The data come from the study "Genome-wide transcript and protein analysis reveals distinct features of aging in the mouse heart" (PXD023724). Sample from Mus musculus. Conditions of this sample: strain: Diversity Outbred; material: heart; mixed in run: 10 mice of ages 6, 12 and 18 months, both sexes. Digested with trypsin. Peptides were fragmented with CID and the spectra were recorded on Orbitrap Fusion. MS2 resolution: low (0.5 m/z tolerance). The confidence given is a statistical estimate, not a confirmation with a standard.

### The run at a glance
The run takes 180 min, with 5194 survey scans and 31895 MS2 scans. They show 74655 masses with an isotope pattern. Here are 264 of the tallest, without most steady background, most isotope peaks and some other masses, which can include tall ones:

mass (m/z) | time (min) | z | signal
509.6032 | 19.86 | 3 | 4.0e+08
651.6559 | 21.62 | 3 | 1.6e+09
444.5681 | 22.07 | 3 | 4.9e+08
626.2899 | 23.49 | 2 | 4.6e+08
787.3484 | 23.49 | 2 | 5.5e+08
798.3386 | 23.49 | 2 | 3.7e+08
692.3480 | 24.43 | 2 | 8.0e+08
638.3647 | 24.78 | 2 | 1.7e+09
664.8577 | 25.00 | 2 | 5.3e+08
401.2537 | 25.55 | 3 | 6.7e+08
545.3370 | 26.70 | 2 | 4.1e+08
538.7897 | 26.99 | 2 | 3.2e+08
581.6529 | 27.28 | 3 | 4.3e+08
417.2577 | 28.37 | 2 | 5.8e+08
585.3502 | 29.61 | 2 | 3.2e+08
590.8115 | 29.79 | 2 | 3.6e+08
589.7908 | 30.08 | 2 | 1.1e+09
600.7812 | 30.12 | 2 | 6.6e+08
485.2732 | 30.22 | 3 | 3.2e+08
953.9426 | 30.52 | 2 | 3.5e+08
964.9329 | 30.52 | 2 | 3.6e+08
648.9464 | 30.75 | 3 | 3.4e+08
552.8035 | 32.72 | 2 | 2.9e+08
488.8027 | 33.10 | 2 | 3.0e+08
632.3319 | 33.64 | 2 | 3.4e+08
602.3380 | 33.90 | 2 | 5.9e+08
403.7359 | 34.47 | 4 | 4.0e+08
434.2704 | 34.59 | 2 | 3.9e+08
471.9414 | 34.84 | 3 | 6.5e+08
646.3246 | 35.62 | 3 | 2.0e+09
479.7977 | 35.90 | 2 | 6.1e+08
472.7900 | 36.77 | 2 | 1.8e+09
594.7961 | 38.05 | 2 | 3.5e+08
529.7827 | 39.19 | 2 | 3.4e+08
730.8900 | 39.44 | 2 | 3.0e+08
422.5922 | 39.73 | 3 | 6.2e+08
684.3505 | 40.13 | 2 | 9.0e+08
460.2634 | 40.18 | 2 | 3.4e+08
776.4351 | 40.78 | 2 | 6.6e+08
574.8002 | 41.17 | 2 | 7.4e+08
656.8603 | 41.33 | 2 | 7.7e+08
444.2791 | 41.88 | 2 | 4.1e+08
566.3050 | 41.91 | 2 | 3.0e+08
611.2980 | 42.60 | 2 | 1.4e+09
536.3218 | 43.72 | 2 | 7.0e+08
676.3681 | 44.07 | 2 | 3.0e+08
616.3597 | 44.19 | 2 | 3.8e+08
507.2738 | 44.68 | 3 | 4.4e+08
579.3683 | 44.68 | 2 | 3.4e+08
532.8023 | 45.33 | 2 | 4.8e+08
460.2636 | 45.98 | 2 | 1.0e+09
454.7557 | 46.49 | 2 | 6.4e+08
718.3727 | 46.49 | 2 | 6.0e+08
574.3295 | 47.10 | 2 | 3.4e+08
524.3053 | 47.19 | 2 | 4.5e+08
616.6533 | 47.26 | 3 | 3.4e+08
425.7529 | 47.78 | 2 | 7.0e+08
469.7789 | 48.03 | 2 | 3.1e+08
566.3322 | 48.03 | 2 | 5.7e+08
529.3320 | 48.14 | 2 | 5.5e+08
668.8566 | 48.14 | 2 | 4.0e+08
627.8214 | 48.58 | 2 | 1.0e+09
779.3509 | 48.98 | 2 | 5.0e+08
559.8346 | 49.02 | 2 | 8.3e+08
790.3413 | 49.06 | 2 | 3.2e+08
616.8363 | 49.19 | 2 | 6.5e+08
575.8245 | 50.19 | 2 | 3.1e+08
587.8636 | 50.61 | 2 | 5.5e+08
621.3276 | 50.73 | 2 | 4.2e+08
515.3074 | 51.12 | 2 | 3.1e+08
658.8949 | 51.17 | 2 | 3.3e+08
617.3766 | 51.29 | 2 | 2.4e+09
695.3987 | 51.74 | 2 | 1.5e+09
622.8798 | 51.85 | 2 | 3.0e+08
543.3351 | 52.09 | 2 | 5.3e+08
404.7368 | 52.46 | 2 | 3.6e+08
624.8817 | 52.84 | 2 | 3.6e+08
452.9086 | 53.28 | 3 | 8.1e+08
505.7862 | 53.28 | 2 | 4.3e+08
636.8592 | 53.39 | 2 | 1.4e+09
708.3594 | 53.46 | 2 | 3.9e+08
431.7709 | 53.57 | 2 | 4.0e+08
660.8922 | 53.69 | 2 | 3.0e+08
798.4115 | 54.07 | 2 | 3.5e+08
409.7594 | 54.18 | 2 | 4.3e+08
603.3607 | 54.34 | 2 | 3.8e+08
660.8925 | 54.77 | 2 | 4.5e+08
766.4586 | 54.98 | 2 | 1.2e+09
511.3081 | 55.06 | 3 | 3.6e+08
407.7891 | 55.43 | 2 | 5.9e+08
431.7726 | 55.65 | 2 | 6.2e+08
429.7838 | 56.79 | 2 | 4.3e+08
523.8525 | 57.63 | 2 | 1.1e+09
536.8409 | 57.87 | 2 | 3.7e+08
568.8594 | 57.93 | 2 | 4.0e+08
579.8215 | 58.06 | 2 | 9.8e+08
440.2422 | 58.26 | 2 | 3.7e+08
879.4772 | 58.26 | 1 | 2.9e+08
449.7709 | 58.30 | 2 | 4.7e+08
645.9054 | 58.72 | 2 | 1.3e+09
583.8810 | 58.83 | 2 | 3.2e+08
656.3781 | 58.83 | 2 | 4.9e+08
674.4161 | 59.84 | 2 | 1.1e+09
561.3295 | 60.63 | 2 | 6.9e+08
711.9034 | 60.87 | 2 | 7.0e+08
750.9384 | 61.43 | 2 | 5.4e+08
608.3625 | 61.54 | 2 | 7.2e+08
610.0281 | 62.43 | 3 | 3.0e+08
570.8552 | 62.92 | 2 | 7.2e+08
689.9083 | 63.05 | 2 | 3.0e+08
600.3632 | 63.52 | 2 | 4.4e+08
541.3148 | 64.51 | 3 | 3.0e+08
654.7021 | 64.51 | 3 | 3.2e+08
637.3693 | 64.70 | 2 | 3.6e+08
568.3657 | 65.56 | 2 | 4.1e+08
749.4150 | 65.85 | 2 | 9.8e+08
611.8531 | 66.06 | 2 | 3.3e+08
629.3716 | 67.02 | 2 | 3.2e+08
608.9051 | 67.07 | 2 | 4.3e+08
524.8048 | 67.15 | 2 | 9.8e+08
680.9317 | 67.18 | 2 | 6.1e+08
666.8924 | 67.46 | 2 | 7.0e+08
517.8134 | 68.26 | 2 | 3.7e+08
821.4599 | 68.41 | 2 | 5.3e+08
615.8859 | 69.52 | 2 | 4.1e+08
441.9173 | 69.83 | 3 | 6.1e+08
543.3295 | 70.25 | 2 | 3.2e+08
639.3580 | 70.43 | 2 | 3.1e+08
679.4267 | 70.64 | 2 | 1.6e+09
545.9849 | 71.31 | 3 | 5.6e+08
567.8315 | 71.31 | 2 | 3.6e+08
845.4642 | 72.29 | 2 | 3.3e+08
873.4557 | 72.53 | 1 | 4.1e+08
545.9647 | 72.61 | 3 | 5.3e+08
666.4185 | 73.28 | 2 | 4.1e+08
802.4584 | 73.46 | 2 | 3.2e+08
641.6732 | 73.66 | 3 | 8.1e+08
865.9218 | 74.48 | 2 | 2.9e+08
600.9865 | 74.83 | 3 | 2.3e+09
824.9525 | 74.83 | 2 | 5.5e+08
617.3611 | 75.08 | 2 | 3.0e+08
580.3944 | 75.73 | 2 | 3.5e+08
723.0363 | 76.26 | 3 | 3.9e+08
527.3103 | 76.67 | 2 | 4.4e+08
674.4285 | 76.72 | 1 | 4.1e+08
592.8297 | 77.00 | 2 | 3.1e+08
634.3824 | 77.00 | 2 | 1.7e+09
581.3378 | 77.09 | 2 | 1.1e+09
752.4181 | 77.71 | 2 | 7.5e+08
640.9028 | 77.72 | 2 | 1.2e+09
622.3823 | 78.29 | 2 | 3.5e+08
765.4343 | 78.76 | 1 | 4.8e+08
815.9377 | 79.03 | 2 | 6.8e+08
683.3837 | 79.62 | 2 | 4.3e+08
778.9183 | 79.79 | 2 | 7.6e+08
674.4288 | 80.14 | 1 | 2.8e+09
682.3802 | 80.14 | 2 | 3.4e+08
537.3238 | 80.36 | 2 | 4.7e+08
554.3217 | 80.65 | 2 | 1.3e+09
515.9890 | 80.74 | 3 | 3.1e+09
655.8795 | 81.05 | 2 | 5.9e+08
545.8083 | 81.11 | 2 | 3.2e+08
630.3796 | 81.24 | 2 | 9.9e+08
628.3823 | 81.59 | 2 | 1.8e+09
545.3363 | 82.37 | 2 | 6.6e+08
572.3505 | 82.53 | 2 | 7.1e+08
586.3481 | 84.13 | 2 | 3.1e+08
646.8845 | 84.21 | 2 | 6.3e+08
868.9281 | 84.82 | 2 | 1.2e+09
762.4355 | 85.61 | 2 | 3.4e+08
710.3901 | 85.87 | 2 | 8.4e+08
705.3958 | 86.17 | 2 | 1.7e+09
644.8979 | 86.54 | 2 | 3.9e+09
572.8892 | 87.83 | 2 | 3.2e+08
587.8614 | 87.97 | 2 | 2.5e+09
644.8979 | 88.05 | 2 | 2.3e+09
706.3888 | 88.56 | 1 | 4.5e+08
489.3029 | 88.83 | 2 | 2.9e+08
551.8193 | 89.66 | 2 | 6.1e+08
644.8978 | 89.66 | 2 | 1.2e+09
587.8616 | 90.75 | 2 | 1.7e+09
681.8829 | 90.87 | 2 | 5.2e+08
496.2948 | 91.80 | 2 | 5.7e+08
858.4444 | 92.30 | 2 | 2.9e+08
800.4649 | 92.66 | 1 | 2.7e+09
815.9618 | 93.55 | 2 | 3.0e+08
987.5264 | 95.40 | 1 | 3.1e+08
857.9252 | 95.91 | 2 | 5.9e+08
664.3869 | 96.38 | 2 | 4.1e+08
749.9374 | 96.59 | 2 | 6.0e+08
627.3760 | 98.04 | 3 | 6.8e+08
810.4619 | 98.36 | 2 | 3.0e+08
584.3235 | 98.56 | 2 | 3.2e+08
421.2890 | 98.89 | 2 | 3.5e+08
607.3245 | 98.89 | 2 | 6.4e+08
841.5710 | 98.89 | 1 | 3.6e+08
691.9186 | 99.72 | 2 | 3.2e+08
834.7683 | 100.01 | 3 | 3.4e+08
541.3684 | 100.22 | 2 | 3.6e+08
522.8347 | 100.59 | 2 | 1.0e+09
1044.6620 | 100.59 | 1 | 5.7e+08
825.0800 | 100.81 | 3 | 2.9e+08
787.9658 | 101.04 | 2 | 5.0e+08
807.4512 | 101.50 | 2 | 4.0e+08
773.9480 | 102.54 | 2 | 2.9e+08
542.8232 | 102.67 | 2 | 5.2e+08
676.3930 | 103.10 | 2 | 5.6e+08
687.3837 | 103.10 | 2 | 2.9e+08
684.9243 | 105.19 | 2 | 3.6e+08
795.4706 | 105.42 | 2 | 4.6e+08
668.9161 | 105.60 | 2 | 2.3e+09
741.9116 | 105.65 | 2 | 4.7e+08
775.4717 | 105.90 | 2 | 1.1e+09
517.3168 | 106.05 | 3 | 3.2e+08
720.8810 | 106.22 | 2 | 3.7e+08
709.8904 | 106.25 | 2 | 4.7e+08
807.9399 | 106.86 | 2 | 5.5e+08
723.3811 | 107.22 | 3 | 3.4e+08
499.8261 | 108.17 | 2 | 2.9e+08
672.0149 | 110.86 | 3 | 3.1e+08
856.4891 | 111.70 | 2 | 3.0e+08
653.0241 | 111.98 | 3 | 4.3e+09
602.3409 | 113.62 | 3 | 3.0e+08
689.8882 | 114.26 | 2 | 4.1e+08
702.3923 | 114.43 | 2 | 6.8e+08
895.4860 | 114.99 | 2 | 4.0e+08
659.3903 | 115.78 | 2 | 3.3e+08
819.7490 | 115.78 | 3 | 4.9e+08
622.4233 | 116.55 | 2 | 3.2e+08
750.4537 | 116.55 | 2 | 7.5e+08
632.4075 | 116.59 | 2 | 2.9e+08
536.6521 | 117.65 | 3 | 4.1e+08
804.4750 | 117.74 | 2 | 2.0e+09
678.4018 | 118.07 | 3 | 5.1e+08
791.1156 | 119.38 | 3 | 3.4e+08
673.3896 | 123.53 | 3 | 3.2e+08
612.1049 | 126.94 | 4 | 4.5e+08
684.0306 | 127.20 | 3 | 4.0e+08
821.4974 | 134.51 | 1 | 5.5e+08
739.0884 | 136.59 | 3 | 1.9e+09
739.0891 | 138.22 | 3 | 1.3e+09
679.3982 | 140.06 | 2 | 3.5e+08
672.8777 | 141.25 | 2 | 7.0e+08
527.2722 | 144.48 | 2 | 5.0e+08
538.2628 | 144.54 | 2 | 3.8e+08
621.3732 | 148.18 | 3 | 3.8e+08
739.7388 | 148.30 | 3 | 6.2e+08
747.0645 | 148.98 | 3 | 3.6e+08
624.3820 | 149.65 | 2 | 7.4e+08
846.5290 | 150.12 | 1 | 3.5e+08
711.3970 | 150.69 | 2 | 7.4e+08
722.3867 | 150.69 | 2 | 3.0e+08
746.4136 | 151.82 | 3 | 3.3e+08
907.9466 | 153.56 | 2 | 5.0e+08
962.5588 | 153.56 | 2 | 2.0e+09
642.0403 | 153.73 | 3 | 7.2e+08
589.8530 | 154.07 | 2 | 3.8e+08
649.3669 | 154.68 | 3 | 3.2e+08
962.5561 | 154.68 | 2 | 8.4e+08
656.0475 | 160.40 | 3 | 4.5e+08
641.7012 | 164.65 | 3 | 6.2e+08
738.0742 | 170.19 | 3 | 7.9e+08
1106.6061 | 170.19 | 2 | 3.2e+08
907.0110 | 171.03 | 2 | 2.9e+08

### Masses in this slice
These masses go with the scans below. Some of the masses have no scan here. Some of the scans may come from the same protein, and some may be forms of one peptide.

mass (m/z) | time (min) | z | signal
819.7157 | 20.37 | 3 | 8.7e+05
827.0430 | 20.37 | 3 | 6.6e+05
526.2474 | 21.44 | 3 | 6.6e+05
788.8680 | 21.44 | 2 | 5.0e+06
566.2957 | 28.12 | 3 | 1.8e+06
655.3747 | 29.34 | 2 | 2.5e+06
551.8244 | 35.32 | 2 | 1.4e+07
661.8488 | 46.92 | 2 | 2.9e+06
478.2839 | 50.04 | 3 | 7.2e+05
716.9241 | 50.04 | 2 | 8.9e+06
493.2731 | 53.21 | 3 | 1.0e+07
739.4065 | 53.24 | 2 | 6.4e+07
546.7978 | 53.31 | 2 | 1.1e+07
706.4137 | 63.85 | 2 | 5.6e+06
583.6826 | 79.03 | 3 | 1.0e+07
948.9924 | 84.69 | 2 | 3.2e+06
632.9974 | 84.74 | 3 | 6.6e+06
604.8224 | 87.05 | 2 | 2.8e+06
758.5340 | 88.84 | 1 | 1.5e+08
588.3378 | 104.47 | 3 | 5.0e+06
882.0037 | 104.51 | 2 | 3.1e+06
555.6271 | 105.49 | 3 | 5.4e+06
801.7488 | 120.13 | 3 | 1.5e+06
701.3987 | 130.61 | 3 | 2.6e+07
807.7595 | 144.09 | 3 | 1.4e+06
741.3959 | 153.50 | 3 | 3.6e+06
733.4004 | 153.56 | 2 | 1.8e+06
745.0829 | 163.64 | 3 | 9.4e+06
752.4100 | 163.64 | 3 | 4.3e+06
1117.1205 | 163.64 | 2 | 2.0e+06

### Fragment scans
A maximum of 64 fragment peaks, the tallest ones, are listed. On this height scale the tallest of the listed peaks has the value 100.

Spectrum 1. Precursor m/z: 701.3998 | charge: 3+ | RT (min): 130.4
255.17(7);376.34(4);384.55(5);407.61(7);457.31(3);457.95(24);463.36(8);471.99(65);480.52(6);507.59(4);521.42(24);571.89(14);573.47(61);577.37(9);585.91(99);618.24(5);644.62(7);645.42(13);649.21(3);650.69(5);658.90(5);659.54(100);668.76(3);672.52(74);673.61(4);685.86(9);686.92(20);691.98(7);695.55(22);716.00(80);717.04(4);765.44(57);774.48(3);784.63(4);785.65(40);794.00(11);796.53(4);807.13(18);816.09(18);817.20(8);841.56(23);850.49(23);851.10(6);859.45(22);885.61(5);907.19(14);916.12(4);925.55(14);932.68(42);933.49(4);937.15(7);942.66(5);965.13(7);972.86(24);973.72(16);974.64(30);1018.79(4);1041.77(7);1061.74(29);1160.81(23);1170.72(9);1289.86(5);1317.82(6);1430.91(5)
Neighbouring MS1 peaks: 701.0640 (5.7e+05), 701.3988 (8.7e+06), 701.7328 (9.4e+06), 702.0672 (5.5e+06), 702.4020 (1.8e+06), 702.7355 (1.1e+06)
Ion assignments:
573.47 → y5
672.52 → y6 +V
785.65 → y7 +L
932.68 → y8 +F
1061.74 → y9 +E
1160.81 → y10 +V
1289.86 → y11 +E
645.42 → y11^2
942.66 → b6
471.99 → b6^2
1041.77 → b7 +V
521.42 → b7^2
1170.72 → b8 +E
585.91 → b8^2
1317.82 → b9 +F
659.54 → b9^2
1430.91 → b10 +L
716.00 → b10^2
765.44 → b11^2 +V
816.09 → b12^2 +T
859.45 → b13^2 +S
916.12 → b14^2 +L
255.17 → y2-17
457.95 → y8-18^2
571.89 → y10-18^2
796.53 → b5-17
925.55 → b6-17
807.13 → b12-18^2
850.49 → b13-18^2
907.19 → b14-18^2
695.55 → precursor-18^3
673.61 → y6 13C
933.49 → y8 13C
Interpretation: [+229.1629]-LREGQEVEFLVTSLPR
Reliability: confident

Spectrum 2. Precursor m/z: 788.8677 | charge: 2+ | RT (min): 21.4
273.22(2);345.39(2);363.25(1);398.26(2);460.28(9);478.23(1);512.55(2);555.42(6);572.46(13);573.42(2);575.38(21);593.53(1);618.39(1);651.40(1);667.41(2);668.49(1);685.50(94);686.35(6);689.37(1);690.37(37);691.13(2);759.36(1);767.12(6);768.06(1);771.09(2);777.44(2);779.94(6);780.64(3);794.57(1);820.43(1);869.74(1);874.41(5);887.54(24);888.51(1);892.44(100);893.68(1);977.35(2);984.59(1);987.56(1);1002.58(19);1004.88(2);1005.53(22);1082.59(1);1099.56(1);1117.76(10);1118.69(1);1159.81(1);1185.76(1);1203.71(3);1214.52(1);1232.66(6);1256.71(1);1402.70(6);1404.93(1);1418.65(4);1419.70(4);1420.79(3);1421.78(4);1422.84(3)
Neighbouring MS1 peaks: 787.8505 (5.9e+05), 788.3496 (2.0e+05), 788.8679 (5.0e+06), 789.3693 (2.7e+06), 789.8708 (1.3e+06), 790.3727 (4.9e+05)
Ion assignments:
572.46 → y5
685.50 → y6 +I
887.54 → y8 +SD
1002.58 → y9 +D
1117.76 → y10 +D
1232.66 → y11 +D
460.28 → b2 +[+229.1629]-DD
575.38 → b3 +D
690.37 → b4 +D
777.44 → b5 +S
892.44 → b6 +D
1005.53 → b7 +I
1203.71 → b9 +PT
1402.70 → b11 +AQ
555.42 → y5-17
874.41 → b6-18
779.94 → precursor-18^2
573.42 → y5 13C
686.35 → y6 13C
888.51 → y8 13C
1118.69 → y10 13C
Interpretation: [+229.1629]-DDDDSDIPTAQR
Reliability: confident

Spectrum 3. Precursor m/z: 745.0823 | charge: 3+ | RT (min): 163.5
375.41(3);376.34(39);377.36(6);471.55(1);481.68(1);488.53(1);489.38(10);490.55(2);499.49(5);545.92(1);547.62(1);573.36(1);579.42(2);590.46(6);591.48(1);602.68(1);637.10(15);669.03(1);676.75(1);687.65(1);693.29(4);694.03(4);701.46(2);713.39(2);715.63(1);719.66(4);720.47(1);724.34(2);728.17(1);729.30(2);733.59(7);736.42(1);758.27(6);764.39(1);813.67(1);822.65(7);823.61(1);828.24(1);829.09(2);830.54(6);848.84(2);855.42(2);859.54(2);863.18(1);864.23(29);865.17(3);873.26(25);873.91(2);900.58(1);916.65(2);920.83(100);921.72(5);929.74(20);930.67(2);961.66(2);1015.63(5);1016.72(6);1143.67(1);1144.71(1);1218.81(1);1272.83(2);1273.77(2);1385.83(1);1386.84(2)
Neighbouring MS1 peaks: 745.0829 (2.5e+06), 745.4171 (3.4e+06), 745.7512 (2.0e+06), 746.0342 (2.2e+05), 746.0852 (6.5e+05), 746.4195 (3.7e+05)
Ion assignments:
376.34 → y1 +K[+229.1629]
489.38 → y2 +L
590.46 → y3 +T
916.65 → b6
1015.63 → b7 +V
1143.67 → b8 +Q
637.10 → b9^2 +E
1385.83 → b10 +L
873.26 → b13^2 +EET
929.74 → b14^2 +L
830.54 → y5-18
499.49 → b7-18^2
864.23 → b13-18^2
920.83 → b14-18^2
377.36 → y1 13C
490.55 → y2 13C
591.48 → y3 13C
1144.71 → b8 13C
Interpretation: [+229.1629]-TELNQTVQELEETLK[+229.1629]
Reliability: confident

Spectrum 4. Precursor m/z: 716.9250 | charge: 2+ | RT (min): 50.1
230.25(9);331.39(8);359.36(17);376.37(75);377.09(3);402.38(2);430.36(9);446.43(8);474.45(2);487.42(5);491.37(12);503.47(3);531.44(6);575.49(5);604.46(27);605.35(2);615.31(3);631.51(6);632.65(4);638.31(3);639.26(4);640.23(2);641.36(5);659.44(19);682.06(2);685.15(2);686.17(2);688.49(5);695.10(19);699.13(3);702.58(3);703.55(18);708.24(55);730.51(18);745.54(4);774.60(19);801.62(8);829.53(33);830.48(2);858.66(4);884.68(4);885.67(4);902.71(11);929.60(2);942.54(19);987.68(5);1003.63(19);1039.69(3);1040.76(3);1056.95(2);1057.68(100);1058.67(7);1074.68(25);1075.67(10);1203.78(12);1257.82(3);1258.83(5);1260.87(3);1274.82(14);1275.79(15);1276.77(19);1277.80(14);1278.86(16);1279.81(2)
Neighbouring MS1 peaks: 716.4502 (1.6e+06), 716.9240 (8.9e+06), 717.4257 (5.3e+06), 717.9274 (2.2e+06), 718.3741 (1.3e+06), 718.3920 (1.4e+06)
Ion assignments:
376.37 → y1 +K[+229.1629]
745.54 → y4 +IQQ
858.66 → y5 +L
987.68 → y6 +E
331.39 → b1 +[+229.1629]-T
446.43 → b2 +D
688.49 → b4 +EL
801.62 → b5 +I
929.60 → b6 +Q
1057.68 → b7 +Q
359.36 → y1-17
487.42 → y2-17
615.31 → y3-17
1039.69 → b7-18
708.24 → precursor-18^2
1058.67 → b7 13C
Interpretation: [+229.1629]-TDELIQQK[+229.1629]
Reliability: probable

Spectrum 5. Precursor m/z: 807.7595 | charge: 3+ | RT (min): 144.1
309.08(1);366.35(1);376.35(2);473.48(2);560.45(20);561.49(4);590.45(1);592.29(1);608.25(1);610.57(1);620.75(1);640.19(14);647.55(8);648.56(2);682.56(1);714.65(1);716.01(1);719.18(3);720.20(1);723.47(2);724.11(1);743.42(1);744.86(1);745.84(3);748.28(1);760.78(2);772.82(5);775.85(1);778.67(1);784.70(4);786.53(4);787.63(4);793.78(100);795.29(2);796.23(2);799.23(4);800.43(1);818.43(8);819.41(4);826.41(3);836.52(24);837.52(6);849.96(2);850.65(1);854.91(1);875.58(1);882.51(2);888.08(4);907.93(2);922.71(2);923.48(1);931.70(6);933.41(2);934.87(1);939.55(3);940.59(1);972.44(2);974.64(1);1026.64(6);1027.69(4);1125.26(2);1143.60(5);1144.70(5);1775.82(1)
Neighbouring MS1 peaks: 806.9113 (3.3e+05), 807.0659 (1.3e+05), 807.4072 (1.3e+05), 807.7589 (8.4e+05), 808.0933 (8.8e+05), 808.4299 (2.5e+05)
Ion assignments:
560.45 → y3 +PSK[+229.1629]
647.55 → y4 +S
760.78 → y5 +L
640.19 → y9^2
793.78 → y12^2 +PPL
836.52 → b7
933.41 → b8 +P
1143.60 → b10 +PL
888.08 → b15^2
931.70 → b16^2 +S
784.70 → y12-18^2
818.43 → b7-18
561.49 → y3 13C
648.56 → y4 13C
819.41 → b7-18 13C
837.52 → b7 13C
1144.70 → b10 13C
Interpretation: TTYLEDLPPLPEYELSPSK[+229.1629]
Reliability: confident

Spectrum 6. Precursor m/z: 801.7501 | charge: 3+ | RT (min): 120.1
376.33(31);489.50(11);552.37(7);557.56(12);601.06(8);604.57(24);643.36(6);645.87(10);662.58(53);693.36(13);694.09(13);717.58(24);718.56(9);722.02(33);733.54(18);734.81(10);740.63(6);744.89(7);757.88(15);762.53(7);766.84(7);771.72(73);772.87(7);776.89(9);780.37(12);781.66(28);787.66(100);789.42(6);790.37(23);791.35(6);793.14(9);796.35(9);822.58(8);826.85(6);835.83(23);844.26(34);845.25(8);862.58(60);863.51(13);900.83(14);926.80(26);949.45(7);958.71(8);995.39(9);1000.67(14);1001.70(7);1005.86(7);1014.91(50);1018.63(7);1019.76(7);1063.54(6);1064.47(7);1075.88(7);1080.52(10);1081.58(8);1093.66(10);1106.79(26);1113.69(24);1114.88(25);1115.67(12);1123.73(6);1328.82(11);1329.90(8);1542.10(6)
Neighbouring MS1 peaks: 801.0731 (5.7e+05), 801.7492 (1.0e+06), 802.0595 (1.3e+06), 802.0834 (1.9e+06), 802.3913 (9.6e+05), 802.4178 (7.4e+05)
Ion assignments:
376.33 → y1 +K[+229.1629]
489.50 → y2 +L
604.57 → y3 +D
733.54 → y4 +E
862.58 → y5 +E
1018.63 → y7 +GV
1075.88 → y8 +G
645.87 → y10^2 +SQ
643.36 → b3 +[+229.1629]-YYS
1113.69 → b7
557.56 → b7^2
601.06 → b8^2 +S
1328.82 → b9 +Q
722.02 → b11^2 +GG
771.72 → b12^2 +V
835.83 → b13^2 +E
900.83 → b14^2 +E
1014.91 → b16^2 +DL
762.53 → b12-18^2
1000.67 → b6 or y7-18
863.51 → y5 13C
1329.90 → b9 13C
Interpretation: [+229.1629]-YYSLDELSQGGVEEDLK[+229.1629]
Reliability: confident

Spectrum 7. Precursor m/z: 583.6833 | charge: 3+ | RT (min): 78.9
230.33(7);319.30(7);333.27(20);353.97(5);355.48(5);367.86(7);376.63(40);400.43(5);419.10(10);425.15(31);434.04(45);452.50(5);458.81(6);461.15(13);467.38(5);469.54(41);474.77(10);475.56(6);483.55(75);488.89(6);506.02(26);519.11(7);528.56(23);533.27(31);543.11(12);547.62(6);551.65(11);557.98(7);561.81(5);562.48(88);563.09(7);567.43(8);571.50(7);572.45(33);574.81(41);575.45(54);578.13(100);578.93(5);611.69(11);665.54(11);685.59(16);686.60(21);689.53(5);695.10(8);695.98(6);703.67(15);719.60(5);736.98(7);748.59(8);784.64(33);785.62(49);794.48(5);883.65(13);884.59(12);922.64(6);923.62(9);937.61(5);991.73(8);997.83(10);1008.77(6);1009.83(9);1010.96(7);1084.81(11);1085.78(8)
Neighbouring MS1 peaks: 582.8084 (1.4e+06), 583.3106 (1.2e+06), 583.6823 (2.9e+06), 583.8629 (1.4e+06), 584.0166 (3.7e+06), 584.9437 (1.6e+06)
Ion assignments:
572.45 → y5
685.59 → y6 +I
784.64 → y7 +V
883.65 → y8 +V
997.83 → y9 +N
1084.81 → y10 +S
543.11 → y10^2
611.69 → y11^2 +H
400.43 → b2 +[+229.1629]-AV
528.56 → b3 +Q
665.54 → b4 +H
333.27 → b4^2
434.04 → b6^2 +SN
483.55 → b7^2 +V
533.27 → b8^2 +V
578.13 → precursor-18^3
1085.78 → y10 13C
Interpretation: [+229.1629]-AVQHSNVVINLIGR
Reliability: confident

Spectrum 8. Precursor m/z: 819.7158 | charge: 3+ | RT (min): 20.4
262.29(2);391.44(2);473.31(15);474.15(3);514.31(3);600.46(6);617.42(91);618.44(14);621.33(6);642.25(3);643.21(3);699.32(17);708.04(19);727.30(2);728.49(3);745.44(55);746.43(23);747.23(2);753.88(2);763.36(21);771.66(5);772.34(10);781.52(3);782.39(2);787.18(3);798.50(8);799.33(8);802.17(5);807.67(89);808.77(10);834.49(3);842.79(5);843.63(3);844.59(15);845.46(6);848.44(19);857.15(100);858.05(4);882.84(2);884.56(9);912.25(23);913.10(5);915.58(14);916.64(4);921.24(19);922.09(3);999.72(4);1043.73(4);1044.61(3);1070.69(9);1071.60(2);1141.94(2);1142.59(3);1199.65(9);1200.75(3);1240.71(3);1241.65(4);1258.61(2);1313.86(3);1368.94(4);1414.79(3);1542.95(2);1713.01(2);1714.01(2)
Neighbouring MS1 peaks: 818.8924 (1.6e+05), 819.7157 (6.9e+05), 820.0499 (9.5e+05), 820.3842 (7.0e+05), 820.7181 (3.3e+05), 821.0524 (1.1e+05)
Ion assignments:
262.29 → y2 +SR
391.44 → y3 +E
617.42 → y5 +PE
745.44 → y6 +Q
844.59 → y7 +V
915.58 → y8 +A
1043.73 → y9 +Q
1258.61 → y11 +NT
473.31 → b3 +[+229.1629]-DGA
884.56 → b7
999.72 → b8 +D
1070.69 → b9 +A
1199.65 → b10 +E
1414.79 → b12 +NT
708.04 → b12^2
1542.95 → b13 +Q
772.34 → b13^2
807.67 → b14^2 +A
1713.01 → b15 +V
857.15 → b15^2
921.24 → b16^2 +Q
1240.71 → y11-18
1241.65 → y11-17
798.50 → b14-18^2
912.25 → b16-18^2
474.15 → b3 13C
618.44 → y5 13C
746.43 → y6 13C
845.46 → y7 13C
916.64 → y8 13C
1071.60 → b9 13C
1200.75 → b10 13C
1714.01 → b15 13C
Interpretation: [+229.1629]-DGAPEGQDAENTQAVQPEESR
Reliability: confident

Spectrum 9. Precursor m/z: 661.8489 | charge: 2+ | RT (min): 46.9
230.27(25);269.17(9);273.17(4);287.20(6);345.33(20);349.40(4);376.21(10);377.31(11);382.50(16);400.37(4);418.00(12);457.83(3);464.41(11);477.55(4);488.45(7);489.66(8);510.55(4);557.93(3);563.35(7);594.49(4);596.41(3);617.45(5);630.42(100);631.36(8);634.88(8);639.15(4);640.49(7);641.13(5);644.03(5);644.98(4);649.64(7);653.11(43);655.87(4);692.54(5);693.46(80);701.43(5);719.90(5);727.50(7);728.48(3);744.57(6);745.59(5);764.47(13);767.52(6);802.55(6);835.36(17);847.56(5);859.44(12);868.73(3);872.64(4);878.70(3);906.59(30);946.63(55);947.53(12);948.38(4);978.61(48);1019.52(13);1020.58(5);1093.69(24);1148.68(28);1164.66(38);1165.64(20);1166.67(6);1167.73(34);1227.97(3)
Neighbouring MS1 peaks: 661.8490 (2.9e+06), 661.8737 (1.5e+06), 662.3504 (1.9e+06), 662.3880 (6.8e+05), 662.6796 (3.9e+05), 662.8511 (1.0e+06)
Ion assignments:
488.45 → y4
630.42 → y6 +AA
802.55 → y8 +GD
859.44 → y9 +G
946.63 → y10 +S
377.31 → b1 +[+229.1629]-F
464.41 → b2 +S
693.46 → b5 +GGD
764.47 → b6 +A
835.36 → b7 +A
906.59 → b8 +A
1019.52 → b9 +L
1148.68 → b10 +E
287.20 → y2-17
400.37 → y3-17
727.50 → y7-18
349.40 → a1
653.11 → precursor-18^2
631.36 → y6 13C
947.53 → y10 13C
1020.58 → b9 13C
Interpretation: [+229.1629]-FSGGDAAALER
Reliability: confident

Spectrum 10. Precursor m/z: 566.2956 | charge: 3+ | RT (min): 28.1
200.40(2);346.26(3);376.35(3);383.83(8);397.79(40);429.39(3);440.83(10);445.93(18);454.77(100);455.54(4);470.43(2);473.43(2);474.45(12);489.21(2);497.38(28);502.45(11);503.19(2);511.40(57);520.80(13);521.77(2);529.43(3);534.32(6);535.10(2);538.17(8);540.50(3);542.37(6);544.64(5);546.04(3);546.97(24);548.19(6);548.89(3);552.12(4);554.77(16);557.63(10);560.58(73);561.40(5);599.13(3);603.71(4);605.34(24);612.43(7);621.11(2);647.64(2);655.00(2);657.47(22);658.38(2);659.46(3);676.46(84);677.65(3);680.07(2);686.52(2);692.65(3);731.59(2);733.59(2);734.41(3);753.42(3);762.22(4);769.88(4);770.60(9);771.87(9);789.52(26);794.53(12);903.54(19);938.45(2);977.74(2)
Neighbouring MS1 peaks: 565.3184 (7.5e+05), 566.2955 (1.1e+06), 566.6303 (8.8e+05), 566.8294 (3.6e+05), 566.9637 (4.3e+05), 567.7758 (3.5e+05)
Ion assignments:
346.26 → y3 +NGR
474.45 → y4 +Q
605.34 → y5 +M
789.52 → y7 +IA
903.54 → y8 +N
520.80 → y9^2 +H
429.39 → b2 +[+229.1629]-AQ
542.37 → b3 +I
657.47 → b4 +N[+0.9840]
794.53 → b5 +H
397.79 → b5^2
454.77 → b6^2 +N
511.40 → b7^2 +I
546.97 → b8^2 +A
612.43 → b9^2 +M
445.93 → b6-18^2
502.45 → b7-18^2
538.17 → b8-18^2
676.46 → b10^2 or y6
560.58 → precursor-18^3
658.38 → b4 13C
Interpretation: [+229.1629]-AQIN[+0.9840]HNIAMQNGR
Reliability: confident

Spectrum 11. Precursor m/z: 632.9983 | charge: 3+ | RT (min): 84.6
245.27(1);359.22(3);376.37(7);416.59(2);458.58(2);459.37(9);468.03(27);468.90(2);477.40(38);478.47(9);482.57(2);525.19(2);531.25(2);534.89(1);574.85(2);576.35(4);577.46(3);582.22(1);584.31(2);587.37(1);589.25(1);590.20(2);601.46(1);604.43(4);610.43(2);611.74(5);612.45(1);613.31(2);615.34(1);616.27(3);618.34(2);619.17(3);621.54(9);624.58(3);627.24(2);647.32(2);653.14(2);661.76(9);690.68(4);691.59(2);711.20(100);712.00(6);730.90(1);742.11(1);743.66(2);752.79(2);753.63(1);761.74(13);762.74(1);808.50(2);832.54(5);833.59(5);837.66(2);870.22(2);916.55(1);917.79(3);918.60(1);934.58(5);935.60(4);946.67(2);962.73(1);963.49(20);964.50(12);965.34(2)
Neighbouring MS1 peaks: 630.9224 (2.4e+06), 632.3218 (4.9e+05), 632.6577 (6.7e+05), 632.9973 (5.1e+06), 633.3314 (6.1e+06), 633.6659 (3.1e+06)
Ion assignments:
376.37 → y1 +K[+229.1629]
477.40 → y2 +T
576.35 → y3 +V
837.66 → y5 +FN
934.58 → y6 +P
468.03 → y6^2
832.54 → b5
963.49 → b6 +M
604.43 → b8^2 +PF
711.20 → b10^2 +NV
661.76 → b9^2 or y9^2
761.74 → b11^2 or y11-17^2
478.47 → y2 13C
964.50 → b6 13C
Interpretation: [+229.1629]-EDTQEMPFNVTK[+229.1629]
Reliability: confident

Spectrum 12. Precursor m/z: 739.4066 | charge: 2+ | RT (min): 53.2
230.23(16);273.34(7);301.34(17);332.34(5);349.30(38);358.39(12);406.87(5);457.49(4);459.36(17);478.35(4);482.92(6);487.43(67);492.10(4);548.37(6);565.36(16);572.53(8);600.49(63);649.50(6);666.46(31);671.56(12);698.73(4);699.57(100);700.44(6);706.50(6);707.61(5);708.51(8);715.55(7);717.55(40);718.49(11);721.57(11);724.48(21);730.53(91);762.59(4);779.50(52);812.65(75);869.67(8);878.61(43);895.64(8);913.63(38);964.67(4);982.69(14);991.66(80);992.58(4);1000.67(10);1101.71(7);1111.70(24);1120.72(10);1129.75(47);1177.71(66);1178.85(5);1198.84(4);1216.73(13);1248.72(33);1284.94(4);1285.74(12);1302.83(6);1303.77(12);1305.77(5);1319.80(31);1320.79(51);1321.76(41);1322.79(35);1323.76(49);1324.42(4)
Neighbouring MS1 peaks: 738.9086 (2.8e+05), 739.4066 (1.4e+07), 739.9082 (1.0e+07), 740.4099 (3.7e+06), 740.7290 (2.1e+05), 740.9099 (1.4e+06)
Ion assignments:
349.30 → y3 +SSR
478.35 → y4 +E
565.36 → y5 +S
666.46 → y6 +T
779.50 → y7 +L
878.61 → y8 +V
991.66 → y9 +L
1120.72 → y10 +E
1177.71 → y11 +G
301.34 → b1 +[+229.1629]-A
358.39 → b2 +G
487.43 → b3 +E
600.49 → b4 +L
699.57 → b5 +V
812.65 → b6 +L
913.63 → b7 +T
1000.67 → b8 +S
1129.75 → b9 +E
1216.73 → b10 +S
1303.77 → b11 +S
332.34 → y3-17
548.37 → y5-17
649.50 → y6-17
762.59 → y7-17
895.64 → b7-18
982.69 → b8-18
1111.70 → b9-18
1198.84 → b10-18
1285.74 → b11-18
273.34 → a1
459.36 → a3
572.53 → a4
671.56 → a5
1101.71 → a9
730.53 → precursor-18^2
700.44 → b5 13C
992.58 → y9 13C
1178.85 → y11 13C
Interpretation: [+229.1629]-AGELVLTSESSR
Reliability: confident

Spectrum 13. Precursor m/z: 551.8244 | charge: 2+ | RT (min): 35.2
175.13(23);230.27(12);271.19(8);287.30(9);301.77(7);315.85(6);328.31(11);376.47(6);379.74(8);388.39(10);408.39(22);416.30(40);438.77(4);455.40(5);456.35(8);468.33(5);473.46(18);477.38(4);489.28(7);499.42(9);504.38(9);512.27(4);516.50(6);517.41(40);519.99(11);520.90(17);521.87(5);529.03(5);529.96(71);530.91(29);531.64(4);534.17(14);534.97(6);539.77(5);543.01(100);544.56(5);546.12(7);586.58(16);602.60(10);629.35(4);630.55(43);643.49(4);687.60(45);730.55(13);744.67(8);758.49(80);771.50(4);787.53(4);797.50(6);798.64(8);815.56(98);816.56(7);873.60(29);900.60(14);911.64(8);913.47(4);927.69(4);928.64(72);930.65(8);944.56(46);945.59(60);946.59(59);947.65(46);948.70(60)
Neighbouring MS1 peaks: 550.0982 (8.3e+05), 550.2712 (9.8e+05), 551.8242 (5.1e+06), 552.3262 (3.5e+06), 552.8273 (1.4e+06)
Ion assignments:
175.13 → y1 +R
473.46 → y4 +QGL
586.58 → y5 +L
687.60 → y6 +T
287.30 → b1 +[+229.1629]-G
416.30 → b2 +E
517.41 → b3 +T
630.55 → b4 +L
758.49 → b5 +Q
815.56 → b6 +G
928.64 → b7 +L
271.19 → y2-17
328.31 → y3-17
455.40 → y4-18
456.35 → y4-17
499.42 → b3-18
797.50 → b6-18
911.64 → b7-17
388.39 → a2
489.28 → a3
730.55 → a5
787.53 → a6
900.60 → a7
543.01 → precursor-18^2
Interpretation: [+229.1629]-GETLQGLR
Reliability: confident

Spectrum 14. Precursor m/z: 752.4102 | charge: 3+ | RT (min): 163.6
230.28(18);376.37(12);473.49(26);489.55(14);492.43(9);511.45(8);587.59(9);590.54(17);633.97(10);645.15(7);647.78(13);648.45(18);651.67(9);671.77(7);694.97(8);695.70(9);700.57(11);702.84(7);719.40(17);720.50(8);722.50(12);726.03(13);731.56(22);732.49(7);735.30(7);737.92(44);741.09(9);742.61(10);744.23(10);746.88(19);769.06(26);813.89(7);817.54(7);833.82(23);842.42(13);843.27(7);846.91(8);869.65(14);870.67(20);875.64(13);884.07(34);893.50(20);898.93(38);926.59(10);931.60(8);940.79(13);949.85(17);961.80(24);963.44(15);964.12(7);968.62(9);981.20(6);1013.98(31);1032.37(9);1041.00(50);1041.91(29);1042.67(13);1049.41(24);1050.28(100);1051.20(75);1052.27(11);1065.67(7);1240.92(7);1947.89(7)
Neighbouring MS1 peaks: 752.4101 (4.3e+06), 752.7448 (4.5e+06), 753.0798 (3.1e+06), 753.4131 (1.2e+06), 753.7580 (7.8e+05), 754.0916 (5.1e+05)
Ion assignments:
376.37 → y1 +K[+229.1629]
489.55 → y2 +L
590.54 → y3 +T
719.40 → y4 +E
870.67 → y5 +E[+21.9819]
492.43 → y6^2 +L
1240.92 → y8 +QE
842.42 → y12^2
898.93 → y13^2 +L
963.44 → y14^2 +E
769.06 → b11^2
833.82 → b12^2 +E
884.07 → b13^2 +T
940.79 → b14^2 +L
931.60 → b14-18^2
746.88 → precursor-18^3
720.50 → y4 13C
Interpretation: [+229.1629]-TELNQTVQELEETLK[+229.1629], carrying a sodium ion in place of a proton (+21.982 Da) at an undetermined site
Reliability: possible

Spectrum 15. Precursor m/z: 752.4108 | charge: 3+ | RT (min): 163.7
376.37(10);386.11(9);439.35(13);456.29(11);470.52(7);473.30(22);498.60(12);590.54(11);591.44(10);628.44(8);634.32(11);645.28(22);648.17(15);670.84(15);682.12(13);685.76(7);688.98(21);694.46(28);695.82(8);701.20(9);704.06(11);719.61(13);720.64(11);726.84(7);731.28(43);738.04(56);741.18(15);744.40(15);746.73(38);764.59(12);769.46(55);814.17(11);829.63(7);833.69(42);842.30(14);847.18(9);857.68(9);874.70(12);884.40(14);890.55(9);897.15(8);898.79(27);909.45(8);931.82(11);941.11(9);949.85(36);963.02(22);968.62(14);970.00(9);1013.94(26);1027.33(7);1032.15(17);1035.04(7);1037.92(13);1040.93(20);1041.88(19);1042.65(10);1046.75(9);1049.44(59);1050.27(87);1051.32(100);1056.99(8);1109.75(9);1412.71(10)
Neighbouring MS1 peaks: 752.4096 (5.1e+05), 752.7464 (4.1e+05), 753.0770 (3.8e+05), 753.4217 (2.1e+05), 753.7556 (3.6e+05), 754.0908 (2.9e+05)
Ion assignments:
376.37 → y1 +K[+229.1629]
590.54 → y3 +TL
719.61 → y4 +E
670.84 → y9^2
842.30 → y12^2 +NQT
898.79 → y13^2 +L
963.02 → y14^2 +E
648.17 → b9^2
833.69 → b12^2 +LEE
884.40 → b13^2 +T
746.73 → precursor-18^3
Interpretation: [+229.1629]-TELNQTVQELEETLK[+229.1629], carrying a sodium ion in place of a proton (+21.982 Da) at an undetermined site
Reliability: unlikely

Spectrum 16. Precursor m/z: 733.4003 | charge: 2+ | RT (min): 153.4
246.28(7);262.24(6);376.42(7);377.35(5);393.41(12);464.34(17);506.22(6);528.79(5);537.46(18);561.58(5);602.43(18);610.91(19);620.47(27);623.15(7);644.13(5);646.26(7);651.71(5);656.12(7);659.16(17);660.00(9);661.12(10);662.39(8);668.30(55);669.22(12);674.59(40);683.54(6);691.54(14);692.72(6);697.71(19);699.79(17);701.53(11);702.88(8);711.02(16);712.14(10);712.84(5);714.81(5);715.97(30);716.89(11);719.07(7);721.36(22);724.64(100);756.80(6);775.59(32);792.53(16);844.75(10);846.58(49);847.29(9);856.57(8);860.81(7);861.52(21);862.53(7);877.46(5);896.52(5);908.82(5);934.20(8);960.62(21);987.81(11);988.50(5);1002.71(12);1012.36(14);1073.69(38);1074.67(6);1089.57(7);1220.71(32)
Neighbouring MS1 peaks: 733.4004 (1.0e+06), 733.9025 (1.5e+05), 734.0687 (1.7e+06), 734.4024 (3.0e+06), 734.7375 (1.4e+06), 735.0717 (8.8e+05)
Ion assignments:
246.28 → y2 +NL
393.41 → y3 +M[+15.9949]
506.22 → y4 +L
620.47 → y5 +N
691.54 → y6 +A
792.53 → y7 +T
1002.71 → y9 +PL
1089.57 → y10 +S
464.34 → b2 +[+229.1629]-FS
561.58 → b3 +P
674.59 → b4 +L
775.59 → b5 +T
846.58 → b6 +A
960.62 → b7 +N
1073.69 → b8 +L
1220.71 → b9 +M[+15.9949]
376.42 → y3-17
724.64 → precursor-18^2
692.72 → y6 13C
1074.67 → b8 13C
Interpretation: [+229.1629]-FSPLTANLM[+15.9949]NL
Reliability: confident

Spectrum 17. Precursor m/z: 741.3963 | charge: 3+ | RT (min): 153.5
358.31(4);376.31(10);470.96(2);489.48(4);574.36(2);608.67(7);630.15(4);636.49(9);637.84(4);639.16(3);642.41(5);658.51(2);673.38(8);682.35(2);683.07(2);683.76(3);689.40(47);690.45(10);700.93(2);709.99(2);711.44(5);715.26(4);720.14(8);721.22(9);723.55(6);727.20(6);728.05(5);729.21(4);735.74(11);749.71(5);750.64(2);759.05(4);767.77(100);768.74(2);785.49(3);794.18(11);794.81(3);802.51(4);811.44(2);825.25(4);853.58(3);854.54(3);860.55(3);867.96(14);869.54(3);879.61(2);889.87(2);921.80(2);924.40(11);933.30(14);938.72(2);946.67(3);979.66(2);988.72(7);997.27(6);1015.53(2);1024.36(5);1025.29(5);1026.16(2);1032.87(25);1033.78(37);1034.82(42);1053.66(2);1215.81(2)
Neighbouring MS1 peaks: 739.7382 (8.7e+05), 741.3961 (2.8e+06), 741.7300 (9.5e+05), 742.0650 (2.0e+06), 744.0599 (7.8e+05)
Ion assignments:
376.31 → y1 +K[+229.1629]
489.48 → y2 +I
636.49 → y3 +F
749.71 → y4 +I
639.16 → y8^2
767.77 → y11^2 +LGS
933.30 → y14^2 +SED
574.36 → b3 +[+229.1629]-QSE
689.40 → b4 +D
802.51 → b5 +L
946.67 → b7 +GS
794.18 → b12^2
673.38 → y9-18^2
924.40 → b14^2 or y14-18^2
735.74 → precursor-18^3
690.45 → b4 13C
750.64 → y4 13C
Interpretation: [+229.1629]-QSEDLGSQFTEIFIK[+229.1629] plus a sodium ion in place of a proton (+21.982 Da), site not determined
Reliability: probable

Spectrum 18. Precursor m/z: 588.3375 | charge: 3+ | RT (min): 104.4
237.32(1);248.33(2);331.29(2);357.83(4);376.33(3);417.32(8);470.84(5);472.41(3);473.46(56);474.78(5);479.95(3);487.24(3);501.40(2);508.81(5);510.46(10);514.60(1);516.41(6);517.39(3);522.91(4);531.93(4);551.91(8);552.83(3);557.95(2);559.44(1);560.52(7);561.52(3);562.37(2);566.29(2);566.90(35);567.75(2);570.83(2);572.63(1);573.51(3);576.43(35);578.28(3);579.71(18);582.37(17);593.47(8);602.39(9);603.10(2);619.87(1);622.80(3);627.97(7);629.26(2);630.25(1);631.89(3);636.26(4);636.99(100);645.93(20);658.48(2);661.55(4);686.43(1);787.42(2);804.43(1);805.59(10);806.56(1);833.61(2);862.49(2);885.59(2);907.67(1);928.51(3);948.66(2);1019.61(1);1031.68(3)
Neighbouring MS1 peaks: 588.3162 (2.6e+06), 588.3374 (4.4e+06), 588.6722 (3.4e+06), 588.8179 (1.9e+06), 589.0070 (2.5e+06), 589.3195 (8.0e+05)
Ion assignments:
376.33 → y1 +K[+229.1629]
473.46 → y2 +P
560.52 → y3 +S
661.55 → y4 +T
331.29 → y4^2
479.95 → y7^2 +PEA
805.59 → b5
1031.68 → b7 +PE
516.41 → b7^2
551.91 → b8^2 +A
593.47 → b9-18^2
636.99 → b10-18^2
602.39 → b9^2 or y9-17^2
582.37 → precursor-18^3
561.52 → y3 13C
806.56 → b5 13C
Interpretation: [+229.1629]-LISDFPEATSPK[+229.1629]
Reliability: confident

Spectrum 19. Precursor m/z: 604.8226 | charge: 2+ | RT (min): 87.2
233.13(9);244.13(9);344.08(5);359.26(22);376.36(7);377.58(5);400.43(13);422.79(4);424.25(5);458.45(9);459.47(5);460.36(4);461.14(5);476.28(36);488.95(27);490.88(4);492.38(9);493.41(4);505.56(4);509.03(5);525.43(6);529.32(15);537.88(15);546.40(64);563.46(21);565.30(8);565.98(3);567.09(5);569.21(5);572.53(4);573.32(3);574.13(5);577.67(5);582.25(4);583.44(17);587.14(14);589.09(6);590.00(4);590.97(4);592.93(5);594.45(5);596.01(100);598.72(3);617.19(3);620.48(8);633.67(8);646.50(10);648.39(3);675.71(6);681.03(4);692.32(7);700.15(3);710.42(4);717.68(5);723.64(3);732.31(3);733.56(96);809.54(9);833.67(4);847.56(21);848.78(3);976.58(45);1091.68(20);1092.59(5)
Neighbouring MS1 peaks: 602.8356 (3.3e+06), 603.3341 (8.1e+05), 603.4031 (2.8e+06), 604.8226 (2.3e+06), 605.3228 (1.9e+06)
Ion assignments:
233.13 → y2 +DV
476.28 → y4 +NE
646.50 → y6 +GI
809.54 → y7 +Y
400.43 → b2 +[+229.1629]-GL
563.46 → b3 +Y
620.48 → b4 +G
733.56 → b5 +I
847.56 → b6 +N
976.58 → b7 +E
1091.68 → b8 +D
596.01 → precursor-18^2
1092.59 → b8 13C
Interpretation: [+229.1629]-GLYGINEDV
Reliability: confident

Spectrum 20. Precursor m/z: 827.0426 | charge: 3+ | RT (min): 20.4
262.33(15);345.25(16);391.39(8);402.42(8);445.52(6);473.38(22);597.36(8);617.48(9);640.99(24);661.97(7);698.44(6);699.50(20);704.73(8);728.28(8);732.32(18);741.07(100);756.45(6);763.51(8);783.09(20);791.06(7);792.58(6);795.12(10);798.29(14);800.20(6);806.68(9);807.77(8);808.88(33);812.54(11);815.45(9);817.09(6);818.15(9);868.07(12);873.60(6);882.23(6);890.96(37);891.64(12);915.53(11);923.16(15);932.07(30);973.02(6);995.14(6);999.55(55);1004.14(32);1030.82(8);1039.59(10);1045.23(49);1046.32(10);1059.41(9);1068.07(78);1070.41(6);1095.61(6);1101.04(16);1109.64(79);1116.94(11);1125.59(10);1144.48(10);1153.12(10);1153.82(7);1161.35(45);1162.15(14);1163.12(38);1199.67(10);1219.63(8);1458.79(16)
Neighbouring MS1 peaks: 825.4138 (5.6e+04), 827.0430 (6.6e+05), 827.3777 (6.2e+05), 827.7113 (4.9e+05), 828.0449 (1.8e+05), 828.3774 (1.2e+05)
Ion assignments: none made
Interpretation: unidentified

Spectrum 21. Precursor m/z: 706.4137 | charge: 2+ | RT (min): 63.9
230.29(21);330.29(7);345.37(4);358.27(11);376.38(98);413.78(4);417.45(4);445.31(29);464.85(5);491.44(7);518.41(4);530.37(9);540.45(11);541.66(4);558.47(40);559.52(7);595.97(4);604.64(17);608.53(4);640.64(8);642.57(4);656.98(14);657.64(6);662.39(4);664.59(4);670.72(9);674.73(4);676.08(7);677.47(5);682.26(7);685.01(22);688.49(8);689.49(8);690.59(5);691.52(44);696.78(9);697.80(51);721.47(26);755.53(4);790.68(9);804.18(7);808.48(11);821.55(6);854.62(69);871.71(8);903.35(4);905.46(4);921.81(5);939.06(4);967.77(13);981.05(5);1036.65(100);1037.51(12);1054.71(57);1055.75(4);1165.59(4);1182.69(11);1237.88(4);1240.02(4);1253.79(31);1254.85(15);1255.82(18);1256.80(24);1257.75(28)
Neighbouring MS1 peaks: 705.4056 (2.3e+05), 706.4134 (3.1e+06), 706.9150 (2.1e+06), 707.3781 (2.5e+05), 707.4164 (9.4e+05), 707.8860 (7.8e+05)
Ion assignments:
376.38 → y1 +K[+229.1629]
491.44 → y2 +D
604.64 → y3 +L
691.52 → y4 +S
854.62 → y5 +Y
967.77 → y6 +I
1054.71 → y7 +S
358.27 → b1 +[+229.1629]-Q
445.31 → b2 +S
558.47 → b3 +I
721.47 → b4 +Y
808.48 → b5 +S
1036.65 → b7 +LD
540.45 → b3-18
330.29 → a1
417.45 → a2
530.37 → a3
697.80 → precursor-18^2
559.52 → b3 13C
1037.51 → b7 13C
1055.75 → y7 13C
Interpretation: [+229.1629]-QSIYSLDK[+229.1629]
Reliability: confident

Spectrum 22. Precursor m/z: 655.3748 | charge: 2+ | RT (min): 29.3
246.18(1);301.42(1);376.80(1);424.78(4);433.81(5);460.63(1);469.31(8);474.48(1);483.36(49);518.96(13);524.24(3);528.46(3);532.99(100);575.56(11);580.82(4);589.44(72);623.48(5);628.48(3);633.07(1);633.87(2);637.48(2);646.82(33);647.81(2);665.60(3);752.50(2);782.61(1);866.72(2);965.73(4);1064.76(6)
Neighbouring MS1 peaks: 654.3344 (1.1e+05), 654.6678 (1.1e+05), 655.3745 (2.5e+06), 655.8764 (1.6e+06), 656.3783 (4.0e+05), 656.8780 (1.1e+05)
Relative to scan 7, this peptide measures about 439.29 Da lighter. Recurring here: that scan's b3, b4, b6^2, b7^2 and b8^2.
Ion assignments:
301.42 → b1 +[+229.1629]-A
528.46 → b3 +VQ
665.60 → b4 +H
752.50 → b5 +S
866.72 → b6 +N
433.81 → b6^2
965.73 → b7 +V
483.36 → b7^2
1064.76 → b8 +V
532.99 → b8^2
589.44 → b9^2 +I
628.48 → y6-17
646.82 → precursor-18^2
Interpretation: [+229.1629]-AVQHSNVVIN
Reliability: confident

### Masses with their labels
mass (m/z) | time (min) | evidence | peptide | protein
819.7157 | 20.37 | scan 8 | [+229.1629]-DGAPEGQDAENTQAVQPEESR | Abcc4
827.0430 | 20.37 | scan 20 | unknown | -
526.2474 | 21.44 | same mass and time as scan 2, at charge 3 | [+229.1629]-DDDDSDIPTAQR | Spag9
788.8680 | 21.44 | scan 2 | [+229.1629]-DDDDSDIPTAQR | Spag9
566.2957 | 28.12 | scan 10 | [+229.1629]-AQIN[+0.9840]HNIAMQNGR | Myoz2
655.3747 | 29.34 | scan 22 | [+229.1629]-AVQHSNVVIN | Ndufa9
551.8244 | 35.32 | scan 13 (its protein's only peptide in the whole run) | [+229.1629]-GETLQGLR | Eif2b1 (rests on one peptide)
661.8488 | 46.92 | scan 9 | [+229.1629]-FSGGDAAALER | Lamb2
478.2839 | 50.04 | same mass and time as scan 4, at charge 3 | [+229.1629]-TDELIQQK[+229.1629] | Abcc4
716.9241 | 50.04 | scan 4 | [+229.1629]-TDELIQQK[+229.1629] | Abcc4
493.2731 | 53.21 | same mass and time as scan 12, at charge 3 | [+229.1629]-AGELVLTSESSR | Mrpl58
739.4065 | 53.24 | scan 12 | [+229.1629]-AGELVLTSESSR | Mrpl58
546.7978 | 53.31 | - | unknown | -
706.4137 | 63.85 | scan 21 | [+229.1629]-QSIYSLDK[+229.1629] | Mrpl58
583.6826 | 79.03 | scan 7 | [+229.1629]-AVQHSNVVINLIGR | Ndufa9
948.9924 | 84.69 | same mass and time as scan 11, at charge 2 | [+229.1629]-EDTQEMPFNVTK[+229.1629] | Serpinb6b
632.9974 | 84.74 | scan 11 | [+229.1629]-EDTQEMPFNVTK[+229.1629] | Serpinb6b
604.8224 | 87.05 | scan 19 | [+229.1629]-GLYGINEDV | Ldha
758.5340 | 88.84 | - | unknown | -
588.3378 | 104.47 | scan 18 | [+229.1629]-LISDFPEATSPK[+229.1629] | Kng1
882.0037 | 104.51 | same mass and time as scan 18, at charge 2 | [+229.1629]-LISDFPEATSPK[+229.1629] | Kng1
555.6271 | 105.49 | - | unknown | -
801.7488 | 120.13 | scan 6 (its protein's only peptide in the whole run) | [+229.1629]-YYSLDELSQGGVEEDLK[+229.1629] | Cpped1 (rests on one peptide)
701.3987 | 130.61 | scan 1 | [+229.1629]-LREGQEVEFLVTSLPR | Lamb2
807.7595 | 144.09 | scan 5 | TTYLEDLPPLPEYELSPSK[+229.1629] | Grsf1
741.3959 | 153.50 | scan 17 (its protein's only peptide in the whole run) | [+229.1629]-QSEDLGSQFTEIFIK[+229.1629] with a sodium ion in place of a proton (+21.982 Da) (unlocalised) | Uso1 (rests on one peptide)
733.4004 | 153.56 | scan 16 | [+229.1629]-FSPLTANLM[+15.9949]NL | Atp5po
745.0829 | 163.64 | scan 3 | [+229.1629]-TELNQTVQELEETLK[+229.1629] | Homer1
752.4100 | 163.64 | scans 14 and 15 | [+229.1629]-TELNQTVQELEETLK[+229.1629] plus a sodium ion in place of a proton (+21.982 Da), site not determined (only a guess) | Homer1, if the peptide is right
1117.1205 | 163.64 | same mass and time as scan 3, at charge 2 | [+229.1629]-TELNQTVQELEETLK[+229.1629] | Homer1

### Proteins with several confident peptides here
- Scans 1 and 9: 2 peptides of Laminin subunit beta-2 (Lamb2, Q61292). These scans cover residues 605-620 and 731-741 of its 1799 residues.
- Scans 4 and 8: 2 peptides of ATP-binding cassette sub-family C member 4 (Abcc4, E9Q236). These scans cover residues 671-691 and 1211-1218 of its 1325 residues.
- Scans 7 and 22: 2 peptides of NADH dehydrogenase [ubiquinone] 1 alpha subcomplex subunit 9, mitochondrial (Ndufa9, Q9DC69). These scans cover residues 119-132 of its 377 residues.
- Scans 12 and 21: 2 peptides of Large ribosomal subunit protein mL62 (Mrpl58, Q8R035). These scans cover residues 40-47 and 130-141 of its 206 residues.